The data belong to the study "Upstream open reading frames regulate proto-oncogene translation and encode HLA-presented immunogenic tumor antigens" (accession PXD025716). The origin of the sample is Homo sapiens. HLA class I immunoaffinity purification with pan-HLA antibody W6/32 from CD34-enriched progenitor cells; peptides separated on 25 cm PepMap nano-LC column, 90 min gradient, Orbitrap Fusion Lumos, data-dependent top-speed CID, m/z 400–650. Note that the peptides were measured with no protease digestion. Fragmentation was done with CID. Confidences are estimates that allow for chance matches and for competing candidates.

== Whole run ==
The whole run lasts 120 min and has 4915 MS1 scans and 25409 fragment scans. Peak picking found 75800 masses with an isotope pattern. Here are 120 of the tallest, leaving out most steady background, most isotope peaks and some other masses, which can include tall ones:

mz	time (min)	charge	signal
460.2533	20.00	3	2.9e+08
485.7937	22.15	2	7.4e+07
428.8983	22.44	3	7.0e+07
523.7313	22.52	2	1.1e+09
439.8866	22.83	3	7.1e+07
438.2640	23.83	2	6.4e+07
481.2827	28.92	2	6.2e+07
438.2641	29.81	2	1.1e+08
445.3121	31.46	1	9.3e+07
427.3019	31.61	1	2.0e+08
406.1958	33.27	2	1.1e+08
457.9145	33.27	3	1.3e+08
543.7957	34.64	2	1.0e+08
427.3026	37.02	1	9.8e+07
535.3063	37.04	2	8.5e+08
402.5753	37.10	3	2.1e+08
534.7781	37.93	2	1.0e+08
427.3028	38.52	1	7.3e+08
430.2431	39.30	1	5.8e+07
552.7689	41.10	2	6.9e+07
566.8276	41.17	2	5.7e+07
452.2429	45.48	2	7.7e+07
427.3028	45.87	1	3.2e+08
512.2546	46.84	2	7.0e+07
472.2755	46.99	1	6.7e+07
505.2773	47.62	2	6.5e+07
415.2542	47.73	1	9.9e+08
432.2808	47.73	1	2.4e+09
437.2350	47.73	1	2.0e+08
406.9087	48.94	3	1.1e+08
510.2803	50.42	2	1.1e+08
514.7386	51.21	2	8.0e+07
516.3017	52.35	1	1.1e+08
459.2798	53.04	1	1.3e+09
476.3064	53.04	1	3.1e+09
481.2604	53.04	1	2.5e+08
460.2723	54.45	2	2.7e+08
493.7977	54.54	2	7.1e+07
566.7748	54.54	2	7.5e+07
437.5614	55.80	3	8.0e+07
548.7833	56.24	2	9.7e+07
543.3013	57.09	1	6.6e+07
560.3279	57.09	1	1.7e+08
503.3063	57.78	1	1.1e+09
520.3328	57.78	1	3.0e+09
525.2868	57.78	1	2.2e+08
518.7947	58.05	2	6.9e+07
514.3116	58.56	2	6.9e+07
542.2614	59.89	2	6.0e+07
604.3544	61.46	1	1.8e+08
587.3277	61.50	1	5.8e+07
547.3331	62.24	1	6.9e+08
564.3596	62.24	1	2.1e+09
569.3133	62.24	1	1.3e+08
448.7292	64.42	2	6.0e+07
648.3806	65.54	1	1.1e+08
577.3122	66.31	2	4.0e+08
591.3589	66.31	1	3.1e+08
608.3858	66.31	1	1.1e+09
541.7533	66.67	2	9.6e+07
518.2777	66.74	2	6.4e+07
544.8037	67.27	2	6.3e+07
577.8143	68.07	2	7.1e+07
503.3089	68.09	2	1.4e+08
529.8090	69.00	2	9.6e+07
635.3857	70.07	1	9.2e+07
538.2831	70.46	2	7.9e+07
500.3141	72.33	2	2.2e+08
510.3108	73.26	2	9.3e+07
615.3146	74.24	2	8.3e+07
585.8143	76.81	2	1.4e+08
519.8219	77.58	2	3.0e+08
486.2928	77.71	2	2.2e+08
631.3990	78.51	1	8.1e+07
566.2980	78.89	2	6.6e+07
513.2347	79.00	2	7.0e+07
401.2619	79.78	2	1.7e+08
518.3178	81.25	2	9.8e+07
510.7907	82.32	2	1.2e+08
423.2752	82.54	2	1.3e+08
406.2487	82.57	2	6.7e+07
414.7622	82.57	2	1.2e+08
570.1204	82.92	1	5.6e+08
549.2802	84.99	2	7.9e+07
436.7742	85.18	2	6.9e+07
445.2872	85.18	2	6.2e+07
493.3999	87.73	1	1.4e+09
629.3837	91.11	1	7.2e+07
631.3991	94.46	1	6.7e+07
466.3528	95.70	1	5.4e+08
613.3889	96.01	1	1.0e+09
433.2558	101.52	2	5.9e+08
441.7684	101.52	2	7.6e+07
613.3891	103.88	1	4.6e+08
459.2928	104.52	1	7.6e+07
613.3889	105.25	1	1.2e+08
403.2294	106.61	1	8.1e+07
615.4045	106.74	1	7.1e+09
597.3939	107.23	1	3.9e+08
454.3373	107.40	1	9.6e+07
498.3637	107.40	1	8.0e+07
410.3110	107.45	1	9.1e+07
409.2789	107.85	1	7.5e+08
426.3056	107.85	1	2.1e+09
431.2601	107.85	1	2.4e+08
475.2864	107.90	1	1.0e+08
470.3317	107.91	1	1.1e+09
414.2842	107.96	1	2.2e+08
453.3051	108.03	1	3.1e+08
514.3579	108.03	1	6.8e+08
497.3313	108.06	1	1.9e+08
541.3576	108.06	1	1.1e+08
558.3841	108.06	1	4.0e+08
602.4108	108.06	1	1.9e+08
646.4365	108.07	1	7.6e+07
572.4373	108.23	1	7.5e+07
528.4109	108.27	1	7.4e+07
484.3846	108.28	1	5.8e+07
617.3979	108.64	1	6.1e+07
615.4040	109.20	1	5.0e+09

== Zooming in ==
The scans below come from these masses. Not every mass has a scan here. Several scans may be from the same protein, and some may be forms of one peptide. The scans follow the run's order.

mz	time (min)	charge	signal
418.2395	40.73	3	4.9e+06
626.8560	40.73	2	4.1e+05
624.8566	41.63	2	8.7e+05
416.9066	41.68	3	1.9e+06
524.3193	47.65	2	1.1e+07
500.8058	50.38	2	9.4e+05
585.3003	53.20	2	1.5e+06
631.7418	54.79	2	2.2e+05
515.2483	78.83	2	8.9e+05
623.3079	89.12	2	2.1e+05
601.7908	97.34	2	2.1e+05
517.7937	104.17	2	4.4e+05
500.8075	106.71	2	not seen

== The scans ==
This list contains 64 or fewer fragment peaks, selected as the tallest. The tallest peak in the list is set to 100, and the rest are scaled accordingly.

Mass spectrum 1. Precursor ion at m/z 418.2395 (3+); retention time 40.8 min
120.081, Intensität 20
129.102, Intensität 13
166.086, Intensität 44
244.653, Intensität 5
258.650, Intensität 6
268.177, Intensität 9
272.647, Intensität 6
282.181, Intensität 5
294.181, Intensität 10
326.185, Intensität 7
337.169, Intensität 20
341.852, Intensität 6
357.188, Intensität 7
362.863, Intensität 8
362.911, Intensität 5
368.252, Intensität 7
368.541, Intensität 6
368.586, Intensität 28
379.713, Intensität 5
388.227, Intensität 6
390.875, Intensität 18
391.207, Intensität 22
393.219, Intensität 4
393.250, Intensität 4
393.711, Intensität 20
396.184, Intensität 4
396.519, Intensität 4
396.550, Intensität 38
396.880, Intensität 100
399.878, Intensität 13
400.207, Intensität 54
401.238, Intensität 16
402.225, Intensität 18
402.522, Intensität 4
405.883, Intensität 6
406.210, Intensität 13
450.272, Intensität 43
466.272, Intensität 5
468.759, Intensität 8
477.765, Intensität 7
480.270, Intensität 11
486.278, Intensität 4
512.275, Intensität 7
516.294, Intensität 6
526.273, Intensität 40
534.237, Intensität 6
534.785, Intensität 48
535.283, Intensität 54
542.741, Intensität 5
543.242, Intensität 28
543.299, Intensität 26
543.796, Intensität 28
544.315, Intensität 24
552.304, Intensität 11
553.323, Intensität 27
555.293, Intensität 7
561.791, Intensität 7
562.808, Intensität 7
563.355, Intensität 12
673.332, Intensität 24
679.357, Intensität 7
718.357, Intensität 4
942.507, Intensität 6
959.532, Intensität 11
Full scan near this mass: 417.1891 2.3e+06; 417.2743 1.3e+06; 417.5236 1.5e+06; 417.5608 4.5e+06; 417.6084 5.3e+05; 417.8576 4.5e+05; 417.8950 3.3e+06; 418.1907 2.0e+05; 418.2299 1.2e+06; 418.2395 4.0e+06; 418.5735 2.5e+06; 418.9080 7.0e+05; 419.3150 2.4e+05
Assignment: KRFEELGVKF (high, 99%)
From: Lactoylglutathione lyase (GLO1, Q04760)
Assignments:
120.081, Intensität 20 (immonium F)
129.102, Intensität 13 (n/a)
166.086, Intensität 44 (y1)
244.653, Intensität 5 (n/a)
258.650, Intensität 6 (n/a)
268.177, Intensität 9 (b2-NH3)
272.647, Intensität 6 (b4-NH3^2+)
282.181, Intensität 5 (y5^2+)
294.181, Intensität 10 (y2)
326.185, Intensität 7 (n/a)
337.169, Intensität 20 (b5-NH3^2+)
341.852, Intensität 6 (n/a)
357.188, Intensität 7 (n/a)
362.863, Intensität 8 (n/a)
362.911, Intensität 5 (n/a)
368.252, Intensität 7 (n/a)
368.541, Intensität 6 (n/a)
368.586, Intensität 28 (n/a)
379.713, Intensität 5 (n/a)
388.227, Intensität 6 (n/a)
390.875, Intensität 18 (n/a)
391.207, Intensität 22 (n/a)
393.219, Intensität 4 (b6-H2O^2+)
393.250, Intensität 4 (y3)
393.711, Intensität 20 (b6-NH3^2+)
396.184, Intensität 4 (n/a)
396.519, Intensität 4 (n/a)
396.550, Intensität 38 (n/a)
396.880, Intensität 100 (n/a)
399.878, Intensität 13 (n/a)
400.207, Intensität 54 (n/a)
401.238, Intensität 16 (n/a)
402.225, Intensität 18 (b6^2+)
402.522, Intensität 4 (n/a)
405.883, Intensität 6 (n/a)
406.210, Intensität 13 (n/a)
450.272, Intensität 43 (y4)
466.272, Intensität 5 (n/a)
468.759, Intensität 8 (n/a)
477.765, Intensität 7 (n/a)
480.270, Intensität 11 (b8^2+)
486.278, Intensität 4 (n/a)
512.275, Intensität 7 (n/a)
516.294, Intensität 6 (n/a)
526.273, Intensität 40 (n/a)
534.237, Intensität 6 (n/a)
534.785, Intensität 48 (n/a)
535.283, Intensität 54 (n/a)
542.741, Intensität 5 (n/a)
543.242, Intensität 28 (n/a)
543.299, Intensität 26 (b4-H2O)
543.796, Intensität 28 (n/a)
544.315, Intensität 24 (b9^2+)
552.304, Intensität 11 (n/a)
553.323, Intensität 27 (n/a)
555.293, Intensität 7 (n/a)
561.791, Intensität 7 (n/a)
562.808, Intensität 7 (y9^2+)
563.355, Intensität 12 (y5)
673.332, Intensität 24 (b5-NH3)
679.357, Intensität 7 (n/a)
718.357, Intensität 4 (n/a)
942.507, Intensität 6 (b8-NH3)
959.532, Intensität 11 (b8)

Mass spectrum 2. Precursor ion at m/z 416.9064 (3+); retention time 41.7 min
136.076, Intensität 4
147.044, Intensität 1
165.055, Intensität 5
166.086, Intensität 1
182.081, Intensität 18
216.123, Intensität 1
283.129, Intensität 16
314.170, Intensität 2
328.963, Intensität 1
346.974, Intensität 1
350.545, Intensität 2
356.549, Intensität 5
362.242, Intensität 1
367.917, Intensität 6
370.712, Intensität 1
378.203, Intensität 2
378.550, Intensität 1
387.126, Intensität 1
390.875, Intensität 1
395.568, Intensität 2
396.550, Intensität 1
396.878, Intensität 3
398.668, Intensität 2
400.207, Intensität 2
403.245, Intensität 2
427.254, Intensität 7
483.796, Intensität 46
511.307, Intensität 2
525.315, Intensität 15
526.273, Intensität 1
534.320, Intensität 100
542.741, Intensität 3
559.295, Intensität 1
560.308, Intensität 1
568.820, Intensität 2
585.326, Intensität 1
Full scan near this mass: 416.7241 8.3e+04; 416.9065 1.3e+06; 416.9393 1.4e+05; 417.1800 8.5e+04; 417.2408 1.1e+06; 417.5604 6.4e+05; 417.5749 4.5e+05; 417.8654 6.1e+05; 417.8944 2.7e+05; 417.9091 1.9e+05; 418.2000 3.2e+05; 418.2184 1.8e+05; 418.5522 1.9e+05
Assignment: RRAGADIIITY (high, 99%)
From: Delta-aminolevulinic acid dehydratase (ALAD, P13716)
Assignments:
136.076, Intensität 4 (immonium Y)
147.044, Intensität 1 (n/a)
165.055, Intensität 5 (n/a)
166.086, Intensität 1 (n/a)
182.081, Intensität 18 (y1)
216.123, Intensität 1 (n/a)
283.129, Intensität 16 (y2)
314.170, Intensität 2 (b6^2+)
328.963, Intensität 1 (n/a)
346.974, Intensität 1 (n/a)
350.545, Intensität 2 (n/a)
356.549, Intensität 5 (n/a)
362.242, Intensität 1 (n/a)
367.917, Intensität 6 (n/a)
370.712, Intensität 1 (b7^2+)
378.203, Intensität 2 (y3-H2O)
378.550, Intensität 1 (n/a)
387.126, Intensität 1 (n/a)
390.875, Intensität 1 (n/a)
395.568, Intensität 2 (n/a)
396.550, Intensität 1 (n/a)
396.878, Intensität 3 (n/a)
398.668, Intensität 2 (n/a)
400.207, Intensität 2 (n/a)
403.245, Intensität 2 (n/a)
427.254, Intensität 7 (b8^2+)
483.796, Intensität 46 (b9^2+)
511.307, Intensität 2 (n/a)
525.315, Intensität 15 (b10-H2O^2+)
526.273, Intensität 1 (n/a)
534.320, Intensität 100 (b10^2+)
542.741, Intensität 3 (n/a)
559.295, Intensität 1 (n/a)
560.308, Intensität 1 (n/a)
568.820, Intensität 2 (n/a)
585.326, Intensität 1 (n/a)

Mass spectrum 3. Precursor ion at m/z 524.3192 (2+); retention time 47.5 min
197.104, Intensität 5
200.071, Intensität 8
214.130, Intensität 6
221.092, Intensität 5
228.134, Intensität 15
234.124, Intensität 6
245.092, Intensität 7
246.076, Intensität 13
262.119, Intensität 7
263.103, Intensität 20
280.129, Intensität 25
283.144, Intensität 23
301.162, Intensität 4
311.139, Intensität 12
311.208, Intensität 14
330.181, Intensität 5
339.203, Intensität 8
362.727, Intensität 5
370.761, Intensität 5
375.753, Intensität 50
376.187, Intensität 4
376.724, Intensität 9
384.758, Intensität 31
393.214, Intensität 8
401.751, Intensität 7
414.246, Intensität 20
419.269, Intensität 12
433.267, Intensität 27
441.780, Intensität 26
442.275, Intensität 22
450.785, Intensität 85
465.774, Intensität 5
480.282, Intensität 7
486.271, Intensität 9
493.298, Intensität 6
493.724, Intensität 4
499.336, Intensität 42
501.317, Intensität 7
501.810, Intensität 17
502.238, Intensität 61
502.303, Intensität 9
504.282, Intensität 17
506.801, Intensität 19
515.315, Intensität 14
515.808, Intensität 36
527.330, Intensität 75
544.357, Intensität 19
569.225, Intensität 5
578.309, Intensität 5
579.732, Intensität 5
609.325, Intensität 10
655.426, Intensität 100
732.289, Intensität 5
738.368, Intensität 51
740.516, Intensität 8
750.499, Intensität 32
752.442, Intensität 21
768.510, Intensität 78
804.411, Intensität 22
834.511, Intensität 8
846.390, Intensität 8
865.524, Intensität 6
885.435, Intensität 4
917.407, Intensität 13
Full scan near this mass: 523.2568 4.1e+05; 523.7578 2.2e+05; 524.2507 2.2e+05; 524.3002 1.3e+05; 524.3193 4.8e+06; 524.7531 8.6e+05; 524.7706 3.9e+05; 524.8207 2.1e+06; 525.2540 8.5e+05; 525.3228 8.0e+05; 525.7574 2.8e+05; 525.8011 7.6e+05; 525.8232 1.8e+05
Assignment: GRSLIKLNF (high, 99%)
From: RING-type E3 ubiquitin-protein ligase PPIL2 (PPIL2, Q13356)
Assignments:
197.104, Intensität 5 (b2-NH3)
200.071, Intensität 8 (n/a)
214.130, Intensität 6 (b2)
221.092, Intensität 5 (n/a)
228.134, Intensität 15 (LN internal)
234.124, Intensität 6 (n/a)
245.092, Intensität 7 (n/a)
246.076, Intensität 13 (n/a)
262.119, Intensität 7 (y2-H2O)
263.103, Intensität 20 (y2-NH3)
280.129, Intensität 25 (y2)
283.144, Intensität 23 (n/a)
301.162, Intensität 4 (b3)
311.139, Intensität 12 (n/a)
311.208, Intensität 14 (n/a)
330.181, Intensität 5 (n/a)
339.203, Intensität 8 (n/a)
362.727, Intensität 5 (n/a)
370.761, Intensität 5 (n/a)
375.753, Intensität 50 (b7-H2O^2+)
376.187, Intensität 4 (y3-NH3)
376.724, Intensität 9 (n/a)
384.758, Intensität 31 (b7^2+)
393.214, Intensität 8 (y3)
401.751, Intensität 7 (n/a)
414.246, Intensität 20 (b4)
419.269, Intensität 12 (n/a)
433.267, Intensität 27 (b8-NH3^2+)
441.780, Intensität 26 (b8^2+)
442.275, Intensität 22 (n/a)
450.785, Intensität 85 (n/a)
465.774, Intensität 5 (n/a)
480.282, Intensität 7 (n/a)
486.271, Intensität 9 (n/a)
493.298, Intensität 6 (n/a)
493.724, Intensität 4 (n/a)
499.336, Intensität 42 (a5)
501.317, Intensität 7 (n/a)
501.810, Intensität 17 (n/a)
502.238, Intensität 61 (n/a)
502.303, Intensität 9 (n/a)
504.282, Intensität 17 (y4-NH3)
506.801, Intensität 19 (n/a)
515.315, Intensität 14 (precursor-H2O^2+)
515.808, Intensität 36 (precursor-NH3^2+)
527.330, Intensität 75 (b5)
544.357, Intensität 19 (n/a)
569.225, Intensität 5 (n/a)
578.309, Intensität 5 (n/a)
579.732, Intensität 5 (n/a)
609.325, Intensität 10 (n/a)
655.426, Intensität 100 (b6)
732.289, Intensität 5 (n/a)
738.368, Intensität 51 (n/a)
740.516, Intensität 8 (a7)
750.499, Intensität 32 (b7-H2O)
752.442, Intensität 21 (n/a)
768.510, Intensität 78 (b7)
804.411, Intensität 22 (n/a)
834.511, Intensität 8 (y7)
846.390, Intensität 8 (n/a)
865.524, Intensität 6 (b8-NH3)
885.435, Intensität 4 (n/a)
917.407, Intensität 13 (n/a)

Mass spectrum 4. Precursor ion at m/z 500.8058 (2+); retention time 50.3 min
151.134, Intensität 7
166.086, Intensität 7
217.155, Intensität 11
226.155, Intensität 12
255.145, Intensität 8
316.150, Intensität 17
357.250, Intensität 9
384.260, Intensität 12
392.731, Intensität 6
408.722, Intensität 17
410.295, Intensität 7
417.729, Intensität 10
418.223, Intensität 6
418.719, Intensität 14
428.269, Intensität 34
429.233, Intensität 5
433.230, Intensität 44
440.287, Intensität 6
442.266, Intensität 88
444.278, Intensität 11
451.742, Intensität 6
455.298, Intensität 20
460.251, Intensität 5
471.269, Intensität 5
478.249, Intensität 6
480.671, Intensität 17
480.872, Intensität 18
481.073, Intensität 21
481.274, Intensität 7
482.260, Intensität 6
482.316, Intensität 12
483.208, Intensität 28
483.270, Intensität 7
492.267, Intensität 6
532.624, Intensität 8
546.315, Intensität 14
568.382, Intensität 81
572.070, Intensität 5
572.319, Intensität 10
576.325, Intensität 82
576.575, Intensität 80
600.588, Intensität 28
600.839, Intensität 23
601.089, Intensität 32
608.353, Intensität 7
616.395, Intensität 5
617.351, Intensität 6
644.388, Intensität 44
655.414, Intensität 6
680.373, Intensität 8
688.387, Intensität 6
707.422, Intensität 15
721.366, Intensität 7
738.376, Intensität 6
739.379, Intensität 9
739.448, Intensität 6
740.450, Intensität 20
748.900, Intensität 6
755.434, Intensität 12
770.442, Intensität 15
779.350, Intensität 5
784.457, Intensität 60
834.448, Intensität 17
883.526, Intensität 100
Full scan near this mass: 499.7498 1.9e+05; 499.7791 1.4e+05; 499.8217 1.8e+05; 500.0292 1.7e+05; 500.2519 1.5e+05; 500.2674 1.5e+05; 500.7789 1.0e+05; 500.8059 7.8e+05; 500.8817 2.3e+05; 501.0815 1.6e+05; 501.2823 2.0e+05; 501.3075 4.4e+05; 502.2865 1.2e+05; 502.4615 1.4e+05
Assignment: KLAAAISEVV (high, 99%)
From: Calpastatin (CAST, P20810)
Assignments:
151.134, Intensität 7 (n/a)
166.086, Intensität 7 (n/a)
217.155, Intensität 11 (y2)
226.155, Intensität 12 (n/a)
255.145, Intensität 8 (n/a)
316.150, Intensität 17 (SEV internal)
357.250, Intensität 9 (n/a)
384.260, Intensität 12 (b4)
392.731, Intensität 6 (b8^2+)
408.722, Intensität 17 (n/a)
410.295, Intensität 7 (n/a)
417.729, Intensität 10 (n/a)
418.223, Intensität 6 (n/a)
418.719, Intensität 14 (n/a)
428.269, Intensität 34 (n/a)
429.233, Intensität 5 (ISEV internal)
433.230, Intensität 44 (y4)
440.287, Intensität 6 (n/a)
442.266, Intensität 88 (b9^2+)
444.278, Intensität 11 (n/a)
451.742, Intensität 6 (n/a)
455.298, Intensität 20 (b5)
460.251, Intensität 5 (n/a)
471.269, Intensität 5 (n/a)
478.249, Intensität 6 (n/a)
480.671, Intensität 17 (n/a)
480.872, Intensität 18 (n/a)
481.073, Intensität 21 (n/a)
481.274, Intensität 7 (n/a)
482.260, Intensität 6 (n/a)
482.316, Intensität 12 (n/a)
483.208, Intensität 28 (n/a)
483.270, Intensität 7 (n/a)
492.267, Intensität 6 (n/a)
532.624, Intensität 8 (n/a)
546.315, Intensität 14 (y5)
568.382, Intensität 81 (b6)
572.070, Intensität 5 (n/a)
572.319, Intensität 10 (n/a)
576.325, Intensität 82 (n/a)
576.575, Intensität 80 (n/a)
600.588, Intensität 28 (n/a)
600.839, Intensität 23 (n/a)
601.089, Intensität 32 (n/a)
608.353, Intensität 7 (n/a)
616.395, Intensität 5 (n/a)
617.351, Intensität 6 (y6)
644.388, Intensität 44 (n/a)
655.414, Intensität 6 (b7)
680.373, Intensität 8 (n/a)
688.387, Intensität 6 (y7)
707.422, Intensität 15 (n/a)
721.366, Intensität 7 (n/a)
738.376, Intensität 6 (n/a)
739.379, Intensität 9 (n/a)
739.448, Intensität 6 (n/a)
740.450, Intensität 20 (n/a)
748.900, Intensität 6 (n/a)
755.434, Intensität 12 (n/a)
770.442, Intensität 15 (n/a)
779.350, Intensität 5 (n/a)
784.457, Intensität 60 (b8)
834.448, Intensität 17 (n/a)
883.526, Intensität 100 (b9)

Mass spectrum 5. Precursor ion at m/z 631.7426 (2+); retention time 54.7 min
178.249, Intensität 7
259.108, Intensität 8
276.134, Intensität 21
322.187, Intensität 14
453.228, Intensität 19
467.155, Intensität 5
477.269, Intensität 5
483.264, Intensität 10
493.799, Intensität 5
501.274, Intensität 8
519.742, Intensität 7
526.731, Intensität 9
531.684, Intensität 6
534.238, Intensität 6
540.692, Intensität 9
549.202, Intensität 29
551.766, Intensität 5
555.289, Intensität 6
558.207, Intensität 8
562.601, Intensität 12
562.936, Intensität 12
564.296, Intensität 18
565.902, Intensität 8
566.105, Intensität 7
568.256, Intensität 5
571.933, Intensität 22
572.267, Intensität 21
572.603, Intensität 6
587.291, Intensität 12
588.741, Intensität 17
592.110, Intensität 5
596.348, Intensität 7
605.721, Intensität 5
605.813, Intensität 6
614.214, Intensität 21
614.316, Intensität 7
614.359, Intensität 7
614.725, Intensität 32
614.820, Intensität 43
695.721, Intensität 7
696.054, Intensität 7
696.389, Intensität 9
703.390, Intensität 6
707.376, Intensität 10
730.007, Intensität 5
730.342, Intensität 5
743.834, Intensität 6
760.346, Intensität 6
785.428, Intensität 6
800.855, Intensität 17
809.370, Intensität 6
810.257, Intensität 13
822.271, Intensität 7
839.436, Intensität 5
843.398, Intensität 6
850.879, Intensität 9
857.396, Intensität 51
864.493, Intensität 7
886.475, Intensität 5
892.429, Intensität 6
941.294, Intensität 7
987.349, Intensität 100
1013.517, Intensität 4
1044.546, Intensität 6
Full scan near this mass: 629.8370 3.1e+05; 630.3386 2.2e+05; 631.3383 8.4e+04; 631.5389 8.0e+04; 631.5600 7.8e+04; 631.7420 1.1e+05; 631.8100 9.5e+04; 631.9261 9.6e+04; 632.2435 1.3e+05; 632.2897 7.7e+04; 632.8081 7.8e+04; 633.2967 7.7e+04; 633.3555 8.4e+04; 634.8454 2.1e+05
Assignment: no peptide assigned

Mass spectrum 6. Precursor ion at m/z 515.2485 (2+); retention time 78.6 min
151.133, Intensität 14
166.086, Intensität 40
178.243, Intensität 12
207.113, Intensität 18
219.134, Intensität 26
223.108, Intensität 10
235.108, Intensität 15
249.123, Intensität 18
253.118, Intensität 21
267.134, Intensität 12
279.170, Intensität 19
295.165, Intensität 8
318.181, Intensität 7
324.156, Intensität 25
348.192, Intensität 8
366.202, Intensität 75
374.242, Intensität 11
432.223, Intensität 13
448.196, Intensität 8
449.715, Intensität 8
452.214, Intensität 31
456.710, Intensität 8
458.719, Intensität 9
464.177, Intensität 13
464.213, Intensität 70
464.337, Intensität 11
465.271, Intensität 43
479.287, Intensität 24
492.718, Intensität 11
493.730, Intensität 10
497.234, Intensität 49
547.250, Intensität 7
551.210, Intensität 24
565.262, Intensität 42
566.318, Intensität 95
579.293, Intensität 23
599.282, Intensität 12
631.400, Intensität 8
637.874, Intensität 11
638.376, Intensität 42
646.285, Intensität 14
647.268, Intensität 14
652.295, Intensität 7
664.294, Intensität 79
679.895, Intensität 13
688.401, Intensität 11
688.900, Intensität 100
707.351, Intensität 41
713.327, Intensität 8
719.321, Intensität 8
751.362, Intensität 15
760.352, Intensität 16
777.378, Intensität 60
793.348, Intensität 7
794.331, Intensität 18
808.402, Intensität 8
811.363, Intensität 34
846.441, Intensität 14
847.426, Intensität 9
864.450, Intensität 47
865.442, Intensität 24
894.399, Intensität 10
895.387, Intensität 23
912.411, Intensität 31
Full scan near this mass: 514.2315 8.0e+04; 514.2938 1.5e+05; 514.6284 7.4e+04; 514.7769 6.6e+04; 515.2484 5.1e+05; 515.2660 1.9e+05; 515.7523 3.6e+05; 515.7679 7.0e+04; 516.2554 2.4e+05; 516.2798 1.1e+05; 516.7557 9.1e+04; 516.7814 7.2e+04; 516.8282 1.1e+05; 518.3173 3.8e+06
Assignment: SFDNSLFTV (high, 98%)
From: Protein HIDE1 (HIDE1, A8MVS5)
Assignments:
151.133, Intensität 14 (n/a)
166.086, Intensität 40 (n/a)
178.243, Intensität 12 (n/a)
207.113, Intensität 18 (a2)
219.134, Intensität 26 (y2)
223.108, Intensität 10 (n/a)
235.108, Intensität 15 (b2)
249.123, Intensität 18 (n/a)
253.118, Intensität 21 (n/a)
267.134, Intensität 12 (n/a)
279.170, Intensität 19 (n/a)
295.165, Intensität 8 (n/a)
318.181, Intensität 7 (n/a)
324.156, Intensität 25 (n/a)
348.192, Intensität 8 (y3-H2O)
366.202, Intensität 75 (y3)
374.242, Intensität 11 (n/a)
432.223, Intensität 13 (n/a)
448.196, Intensität 8 (n/a)
449.715, Intensität 8 (n/a)
452.214, Intensität 31 (n/a)
456.710, Intensität 8 (n/a)
458.719, Intensität 9 (n/a)
464.177, Intensität 13 (b4)
464.213, Intensität 70 (n/a)
464.337, Intensität 11 (n/a)
465.271, Intensität 43 (n/a)
479.287, Intensität 24 (y4)
492.718, Intensität 11 (n/a)
493.730, Intensität 10 (n/a)
497.234, Intensität 49 (n/a)
547.250, Intensität 7 (n/a)
551.210, Intensität 24 (b5)
565.262, Intensität 42 (n/a)
566.318, Intensität 95 (y5)
579.293, Intensität 23 (n/a)
599.282, Intensität 12 (n/a)
631.400, Intensität 8 (n/a)
637.874, Intensität 11 (n/a)
638.376, Intensität 42 (n/a)
646.285, Intensität 14 (b6-H2O)
647.268, Intensität 14 (b6-NH3)
652.295, Intensität 7 (n/a)
664.294, Intensität 79 (b6)
679.895, Intensität 13 (n/a)
688.401, Intensität 11 (n/a)
688.900, Intensität 100 (n/a)
707.351, Intensität 41 (n/a)
713.327, Intensität 8 (n/a)
719.321, Intensität 8 (n/a)
751.362, Intensität 15 (n/a)
760.352, Intensität 16 (n/a)
777.378, Intensität 60 (y7-H2O)
793.348, Intensität 7 (b7-H2O)
794.331, Intensität 18 (b7-NH3)
808.402, Intensität 8 (n/a)
811.363, Intensität 34 (b7)
846.441, Intensität 14 (n/a)
847.426, Intensität 9 (n/a)
864.450, Intensität 47 (n/a)
865.442, Intensität 24 (n/a)
894.399, Intensität 10 (b8-H2O)
895.387, Intensität 23 (b8-NH3)
912.411, Intensität 31 (b8)
Another precursor seems to contribute: FAVNFQTGF, charge 2, m/z 515.75; its peaks: y1 166.086, y2 223.108, b3 318.181, y3 324.156, b4 432.223, y4 452.214, b5 579.293, y5 599.282, b6 707.351, y6 713.327, b7 808.402

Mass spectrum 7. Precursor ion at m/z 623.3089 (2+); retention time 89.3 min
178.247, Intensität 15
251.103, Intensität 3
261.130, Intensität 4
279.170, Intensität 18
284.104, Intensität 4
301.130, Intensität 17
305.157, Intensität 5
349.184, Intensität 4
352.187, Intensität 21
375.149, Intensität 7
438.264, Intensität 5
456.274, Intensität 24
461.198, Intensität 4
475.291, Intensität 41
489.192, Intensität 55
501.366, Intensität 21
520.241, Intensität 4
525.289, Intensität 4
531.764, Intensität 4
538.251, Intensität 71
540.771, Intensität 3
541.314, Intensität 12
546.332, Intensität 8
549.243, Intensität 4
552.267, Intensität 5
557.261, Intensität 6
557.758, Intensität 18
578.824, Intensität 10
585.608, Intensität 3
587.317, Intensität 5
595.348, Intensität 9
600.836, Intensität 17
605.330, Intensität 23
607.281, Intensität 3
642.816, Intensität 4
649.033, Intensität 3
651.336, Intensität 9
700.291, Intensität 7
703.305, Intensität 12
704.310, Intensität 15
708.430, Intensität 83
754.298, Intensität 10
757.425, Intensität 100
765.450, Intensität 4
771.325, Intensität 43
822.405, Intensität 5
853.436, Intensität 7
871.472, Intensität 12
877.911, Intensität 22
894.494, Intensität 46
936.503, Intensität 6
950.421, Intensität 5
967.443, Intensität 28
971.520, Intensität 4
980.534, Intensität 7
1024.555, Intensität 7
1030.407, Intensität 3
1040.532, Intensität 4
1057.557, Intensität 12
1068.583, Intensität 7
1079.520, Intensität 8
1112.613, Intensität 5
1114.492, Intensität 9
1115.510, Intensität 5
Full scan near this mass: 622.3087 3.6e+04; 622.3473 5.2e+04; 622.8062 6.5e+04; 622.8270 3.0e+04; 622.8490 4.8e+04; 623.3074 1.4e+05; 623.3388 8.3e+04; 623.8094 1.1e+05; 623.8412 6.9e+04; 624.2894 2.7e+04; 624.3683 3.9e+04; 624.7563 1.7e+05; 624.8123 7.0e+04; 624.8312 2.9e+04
Assignment: GMWNPNAPVFL (high, 99%)
From: Rab GTPase-activating protein 1-like (RABGAP1L, Q5R372)
Assignments:
178.247, Intensität 15 (n/a)
251.103, Intensität 3 (n/a)
261.130, Intensität 4 (n/a)
279.170, Intensität 18 (y2)
284.104, Intensität 4 (n/a)
301.130, Intensität 17 (n/a)
305.157, Intensität 5 (n/a)
349.184, Intensität 4 (n/a)
352.187, Intensität 21 (n/a)
375.149, Intensität 7 (b3)
438.264, Intensität 5 (n/a)
456.274, Intensität 24 (n/a)
461.198, Intensität 4 (a4)
475.291, Intensität 41 (y4)
489.192, Intensität 55 (b4)
501.366, Intensität 21 (n/a)
520.241, Intensität 4 (n/a)
525.289, Intensität 4 (n/a)
531.764, Intensität 4 (n/a)
538.251, Intensität 71 (n/a)
540.771, Intensität 3 (n/a)
541.314, Intensität 12 (n/a)
546.332, Intensität 8 (y5)
549.243, Intensität 4 (n/a)
552.267, Intensität 5 (n/a)
557.261, Intensität 6 (n/a)
557.758, Intensität 18 (n/a)
578.824, Intensität 10 (n/a)
585.608, Intensität 3 (n/a)
587.317, Intensität 5 (n/a)
595.348, Intensität 9 (n/a)
600.836, Intensität 17 (n/a)
605.330, Intensität 23 (n/a)
607.281, Intensität 3 (n/a)
642.816, Intensität 4 (n/a)
649.033, Intensität 3 (n/a)
651.336, Intensität 9 (n/a)
700.291, Intensität 7 (b6)
703.305, Intensität 12 (n/a)
704.310, Intensität 15 (n/a)
708.430, Intensität 83 (n/a)
754.298, Intensität 10 (b7-NH3)
757.425, Intensität 100 (y7)
765.450, Intensität 4 (n/a)
771.325, Intensität 43 (b7)
822.405, Intensität 5 (n/a)
853.436, Intensität 7 (n/a)
871.472, Intensität 12 (y8)
877.911, Intensität 22 (n/a)
894.494, Intensität 46 (n/a)
936.503, Intensität 6 (n/a)
950.421, Intensität 5 (b9-NH3)
967.443, Intensität 28 (b9)
971.520, Intensität 4 (n/a)
980.534, Intensität 7 (n/a)
1024.555, Intensität 7 (n/a)
1030.407, Intensität 3 (n/a)
1040.532, Intensität 4 (y9-NH3)
1057.557, Intensität 12 (y9)
1068.583, Intensität 7 (n/a)
1079.520, Intensität 8 (n/a)
1112.613, Intensität 5 (n/a)
1114.492, Intensität 9 (n/a)
1115.510, Intensität 5 (n/a)

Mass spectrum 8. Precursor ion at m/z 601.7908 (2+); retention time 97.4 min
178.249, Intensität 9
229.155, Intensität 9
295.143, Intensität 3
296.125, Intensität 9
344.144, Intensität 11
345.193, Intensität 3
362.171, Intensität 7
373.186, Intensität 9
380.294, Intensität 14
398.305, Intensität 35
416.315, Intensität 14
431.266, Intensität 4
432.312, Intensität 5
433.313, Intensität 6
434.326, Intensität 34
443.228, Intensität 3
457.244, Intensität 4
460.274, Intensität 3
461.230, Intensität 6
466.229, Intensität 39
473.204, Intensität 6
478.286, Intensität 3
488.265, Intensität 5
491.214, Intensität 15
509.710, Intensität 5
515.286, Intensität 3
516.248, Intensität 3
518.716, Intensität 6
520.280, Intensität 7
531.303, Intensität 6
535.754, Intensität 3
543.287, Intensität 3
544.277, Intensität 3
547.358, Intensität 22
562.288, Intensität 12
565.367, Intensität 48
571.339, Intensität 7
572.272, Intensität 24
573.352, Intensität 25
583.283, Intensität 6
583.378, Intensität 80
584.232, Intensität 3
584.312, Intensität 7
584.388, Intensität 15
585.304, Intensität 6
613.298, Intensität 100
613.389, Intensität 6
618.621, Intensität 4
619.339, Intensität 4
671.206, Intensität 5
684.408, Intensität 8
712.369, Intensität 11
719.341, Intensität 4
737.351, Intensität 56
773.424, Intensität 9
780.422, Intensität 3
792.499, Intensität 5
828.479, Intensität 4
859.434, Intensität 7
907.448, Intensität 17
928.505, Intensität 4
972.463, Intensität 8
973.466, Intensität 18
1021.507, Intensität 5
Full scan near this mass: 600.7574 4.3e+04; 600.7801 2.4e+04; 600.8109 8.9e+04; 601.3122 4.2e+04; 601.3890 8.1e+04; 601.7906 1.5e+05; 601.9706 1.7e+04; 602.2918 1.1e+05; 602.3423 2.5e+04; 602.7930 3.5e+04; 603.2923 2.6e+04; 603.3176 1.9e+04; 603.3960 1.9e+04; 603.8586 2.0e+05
Assignment: DEVFVFGLNY (high, 99%)
From: RCC1 and BTB domain-containing protein 1 (RCBTB1, Q8NDN9)
Assignments:
178.249, Intensität 9 (n/a)
229.155, Intensität 9 (n/a)
295.143, Intensität 3 (n/a)
296.125, Intensität 9 (y2)
344.144, Intensität 11 (b3)
345.193, Intensität 3 (n/a)
362.171, Intensität 7 (n/a)
373.186, Intensität 9 (n/a)
380.294, Intensität 14 (n/a)
398.305, Intensität 35 (n/a)
416.315, Intensität 14 (n/a)
431.266, Intensität 4 (n/a)
432.312, Intensität 5 (n/a)
433.313, Intensität 6 (n/a)
434.326, Intensität 34 (n/a)
443.228, Intensität 3 (n/a)
457.244, Intensität 4 (n/a)
460.274, Intensität 3 (n/a)
461.230, Intensität 6 (n/a)
466.229, Intensität 39 (y4)
473.204, Intensität 6 (b4-H2O)
478.286, Intensität 3 (n/a)
488.265, Intensität 5 (n/a)
491.214, Intensität 15 (b4)
509.710, Intensität 5 (n/a)
515.286, Intensität 3 (n/a)
516.248, Intensität 3 (n/a)
518.716, Intensität 6 (n/a)
520.280, Intensität 7 (n/a)
531.303, Intensität 6 (n/a)
535.754, Intensität 3 (n/a)
543.287, Intensität 3 (n/a)
544.277, Intensität 3 (n/a)
547.358, Intensität 22 (n/a)
562.288, Intensität 12 (n/a)
565.367, Intensität 48 (n/a)
571.339, Intensität 7 (n/a)
572.272, Intensität 24 (b5-H2O)
573.352, Intensität 25 (n/a)
583.283, Intensität 6 (n/a)
583.378, Intensität 80 (n/a)
584.232, Intensität 3 (n/a)
584.312, Intensität 7 (n/a)
584.388, Intensität 15 (n/a)
585.304, Intensität 6 (n/a)
613.298, Intensität 100 (y5)
613.389, Intensität 6 (n/a)
618.621, Intensität 4 (n/a)
619.339, Intensität 4 (n/a)
671.206, Intensität 5 (n/a)
684.408, Intensität 8 (n/a)
712.369, Intensität 11 (y6)
719.341, Intensität 4 (b6-H2O)
737.351, Intensität 56 (b6)
773.424, Intensität 9 (n/a)
780.422, Intensität 3 (n/a)
792.499, Intensität 5 (n/a)
828.479, Intensität 4 (n/a)
859.434, Intensität 7 (y7)
907.448, Intensität 17 (b8)
928.505, Intensität 4 (n/a)
972.463, Intensität 8 (n/a)
973.466, Intensität 18 (n/a)
1021.507, Intensität 5 (b9)

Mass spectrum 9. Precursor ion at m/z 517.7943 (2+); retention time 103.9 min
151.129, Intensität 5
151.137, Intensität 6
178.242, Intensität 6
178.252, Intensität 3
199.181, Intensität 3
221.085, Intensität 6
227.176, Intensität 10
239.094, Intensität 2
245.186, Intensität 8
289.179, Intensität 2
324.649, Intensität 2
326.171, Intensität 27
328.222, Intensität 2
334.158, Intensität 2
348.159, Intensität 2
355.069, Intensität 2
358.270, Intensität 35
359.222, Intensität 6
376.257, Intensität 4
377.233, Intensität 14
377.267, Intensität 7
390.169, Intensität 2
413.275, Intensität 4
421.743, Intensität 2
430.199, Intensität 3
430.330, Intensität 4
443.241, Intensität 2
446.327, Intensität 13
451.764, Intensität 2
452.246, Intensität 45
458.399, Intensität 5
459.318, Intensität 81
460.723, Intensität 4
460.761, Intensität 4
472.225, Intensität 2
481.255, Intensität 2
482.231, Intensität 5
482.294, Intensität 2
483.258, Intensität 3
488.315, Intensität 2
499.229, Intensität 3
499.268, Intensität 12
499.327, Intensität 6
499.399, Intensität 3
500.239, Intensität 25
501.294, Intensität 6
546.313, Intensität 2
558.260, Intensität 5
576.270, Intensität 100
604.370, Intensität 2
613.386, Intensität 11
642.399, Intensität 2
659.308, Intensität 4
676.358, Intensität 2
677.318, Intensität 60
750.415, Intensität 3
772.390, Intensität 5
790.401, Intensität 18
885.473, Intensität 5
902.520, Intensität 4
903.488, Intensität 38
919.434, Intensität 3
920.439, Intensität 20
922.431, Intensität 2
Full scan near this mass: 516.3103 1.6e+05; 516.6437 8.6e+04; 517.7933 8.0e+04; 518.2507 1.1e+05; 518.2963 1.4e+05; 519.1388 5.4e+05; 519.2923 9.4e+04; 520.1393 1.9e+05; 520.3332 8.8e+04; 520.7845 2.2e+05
Assignment: SLM[Oxidation]DLTLLL (high, 99%)
From: Tubulin-specific chaperone D (TBCD, Q9BTW9)
Assignments:
151.129, Intensität 5 (n/a)
151.137, Intensität 6 (n/a)
178.242, Intensität 6 (n/a)
178.252, Intensität 3 (n/a)
199.181, Intensität 3 (n/a)
221.085, Intensität 6 (n/a)
227.176, Intensität 10 (y2-H2O)
239.094, Intensität 2 (n/a)
245.186, Intensität 8 (y2)
289.179, Intensität 2 (n/a)
324.649, Intensität 2 (n/a)
326.171, Intensität 27 (n/a)
328.222, Intensität 2 (LTL internal)
334.158, Intensität 2 (n/a)
348.159, Intensität 2 (b3)
355.069, Intensität 2 (n/a)
358.270, Intensität 35 (y3)
359.222, Intensität 6 (n/a)
376.257, Intensität 4 (n/a)
377.233, Intensität 14 (n/a)
377.267, Intensität 7 (n/a)
390.169, Intensität 2 (n/a)
413.275, Intensität 4 (n/a)
421.743, Intensität 2 (n/a)
430.199, Intensität 3 (n/a)
430.330, Intensität 4 (n/a)
443.241, Intensität 2 (n/a)
446.327, Intensität 13 (n/a)
451.764, Intensität 2 (n/a)
452.246, Intensität 45 (n/a)
458.399, Intensität 5 (n/a)
459.318, Intensität 81 (y4)
460.723, Intensität 4 (n/a)
460.761, Intensität 4 (n/a)
472.225, Intensität 2 (n/a)
481.255, Intensität 2 (n/a)
482.231, Intensität 5 (n/a)
482.294, Intensität 2 (n/a)
483.258, Intensität 3 (n/a)
488.315, Intensität 2 (n/a)
499.229, Intensität 3 (n/a)
499.268, Intensität 12 (n/a)
499.327, Intensität 6 (n/a)
499.399, Intensität 3 (n/a)
500.239, Intensität 25 (n/a)
501.294, Intensität 6 (n/a)
546.313, Intensität 2 (n/a)
558.260, Intensität 5 (b5-H2O)
576.270, Intensität 100 (b5)
604.370, Intensität 2 (n/a)
613.386, Intensität 11 (n/a)
642.399, Intensität 2 (n/a)
659.308, Intensität 4 (b6-H2O)
676.358, Intensität 2 (n/a)
677.318, Intensität 60 (b6)
750.415, Intensität 3 (n/a)
772.390, Intensität 5 (b7-H2O)
790.401, Intensität 18 (b7)
885.473, Intensität 5 (b8-H2O)
902.520, Intensität 4 (n/a)
903.488, Intensität 38 (b8)
919.434, Intensität 3 (n/a)
920.439, Intensität 20 (n/a)
922.431, Intensität 2 (n/a)

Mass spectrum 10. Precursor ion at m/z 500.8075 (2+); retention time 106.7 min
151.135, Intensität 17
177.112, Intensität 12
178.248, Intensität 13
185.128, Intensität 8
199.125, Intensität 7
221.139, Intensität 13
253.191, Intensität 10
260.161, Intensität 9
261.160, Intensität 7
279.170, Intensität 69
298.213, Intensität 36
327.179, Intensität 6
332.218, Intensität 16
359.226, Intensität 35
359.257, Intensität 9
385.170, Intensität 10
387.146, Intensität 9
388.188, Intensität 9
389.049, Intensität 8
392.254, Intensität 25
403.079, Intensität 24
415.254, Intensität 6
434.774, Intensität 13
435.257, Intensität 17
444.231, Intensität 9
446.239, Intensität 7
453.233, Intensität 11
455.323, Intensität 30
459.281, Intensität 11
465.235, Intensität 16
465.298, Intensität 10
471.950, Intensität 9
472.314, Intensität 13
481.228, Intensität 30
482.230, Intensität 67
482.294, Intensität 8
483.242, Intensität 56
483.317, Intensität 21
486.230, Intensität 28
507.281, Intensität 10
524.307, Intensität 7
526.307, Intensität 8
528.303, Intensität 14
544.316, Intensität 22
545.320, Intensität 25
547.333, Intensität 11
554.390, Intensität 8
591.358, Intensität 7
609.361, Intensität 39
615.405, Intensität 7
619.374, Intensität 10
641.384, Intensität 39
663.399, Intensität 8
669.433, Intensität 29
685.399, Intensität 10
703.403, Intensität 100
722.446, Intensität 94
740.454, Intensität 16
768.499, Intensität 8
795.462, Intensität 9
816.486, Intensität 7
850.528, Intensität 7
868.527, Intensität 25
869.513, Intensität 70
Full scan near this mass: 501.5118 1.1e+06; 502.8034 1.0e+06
Assignment: ALLPVDIFL (high, 99%)
From: Lysosomal cobalamin transport escort protein LMBD1 (LMBRD1, Q9NUN5)
Assignments:
151.135, Intensität 17 (n/a)
177.112, Intensität 12 (n/a)
178.248, Intensität 13 (n/a)
185.128, Intensität 8 (b2)
199.125, Intensität 7 (n/a)
221.139, Intensität 13 (n/a)
253.191, Intensität 10 (n/a)
260.161, Intensität 9 (n/a)
261.160, Intensität 7 (y2-H2O)
279.170, Intensität 69 (y2)
298.213, Intensität 36 (b3)
327.179, Intensität 6 (n/a)
332.218, Intensität 16 (n/a)
359.226, Intensität 35 (n/a)
359.257, Intensität 9 (n/a)
385.170, Intensität 10 (n/a)
387.146, Intensität 9 (n/a)
388.188, Intensität 9 (n/a)
389.049, Intensität 8 (n/a)
392.254, Intensität 25 (y3)
403.079, Intensität 24 (n/a)
415.254, Intensität 6 (n/a)
434.774, Intensität 13 (n/a)
435.257, Intensität 17 (n/a)
444.231, Intensität 9 (n/a)
446.239, Intensität 7 (n/a)
453.233, Intensität 11 (n/a)
455.323, Intensität 30 (n/a)
459.281, Intensität 11 (n/a)
465.235, Intensität 16 (n/a)
465.298, Intensität 10 (n/a)
471.950, Intensität 9 (n/a)
472.314, Intensität 13 (n/a)
481.228, Intensität 30 (n/a)
482.230, Intensität 67 (n/a)
482.294, Intensität 8 (n/a)
483.242, Intensität 56 (n/a)
483.317, Intensität 21 (n/a)
486.230, Intensität 28 (n/a)
507.281, Intensität 10 (y4)
524.307, Intensität 7 (n/a)
526.307, Intensität 8 (n/a)
528.303, Intensität 14 (n/a)
544.316, Intensität 22 (n/a)
545.320, Intensität 25 (n/a)
547.333, Intensität 11 (n/a)
554.390, Intensität 8 (n/a)
591.358, Intensität 7 (n/a)
609.361, Intensität 39 (b6)
615.405, Intensität 7 (n/a)
619.374, Intensität 10 (n/a)
641.384, Intensität 39 (n/a)
663.399, Intensität 8 (n/a)
669.433, Intensität 29 (n/a)
685.399, Intensität 10 (y6-H2O)
703.403, Intensität 100 (y6)
722.446, Intensität 94 (b7)
740.454, Intensität 16 (n/a)
768.499, Intensität 8 (n/a)
795.462, Intensität 9 (n/a)
816.486, Intensität 7 (y7)
850.528, Intensität 7 (n/a)
868.527, Intensität 25 (n/a)
869.513, Intensität 70 (b8)

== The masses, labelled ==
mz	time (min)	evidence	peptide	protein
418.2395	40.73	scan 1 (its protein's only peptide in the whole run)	KRFEELGVKF	GLO1 (rests on one peptide)
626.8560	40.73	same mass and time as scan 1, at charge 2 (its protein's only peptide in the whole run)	KRFEELGVKF	GLO1 (rests on one peptide)
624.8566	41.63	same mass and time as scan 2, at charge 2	RRAGADIIITY	ALAD
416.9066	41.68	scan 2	RRAGADIIITY	ALAD
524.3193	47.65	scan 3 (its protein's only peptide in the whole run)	GRSLIKLNF	PPIL2 (rests on one peptide)
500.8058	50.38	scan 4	KLAAAISEVV	CAST
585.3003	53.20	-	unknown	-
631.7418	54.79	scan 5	unknown	-
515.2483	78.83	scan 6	SFDNSLFTV	HIDE1
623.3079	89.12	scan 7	GMWNPNAPVFL	RABGAP1L
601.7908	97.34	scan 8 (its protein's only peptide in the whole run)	DEVFVFGLNY	RCBTB1 (rests on one peptide)
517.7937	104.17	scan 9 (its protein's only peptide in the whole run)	SLM[Oxidation]DLTLLL	TBCD (rests on one peptide)
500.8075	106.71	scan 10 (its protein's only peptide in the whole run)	ALLPVDIFL	LMBRD1 (rests on one peptide)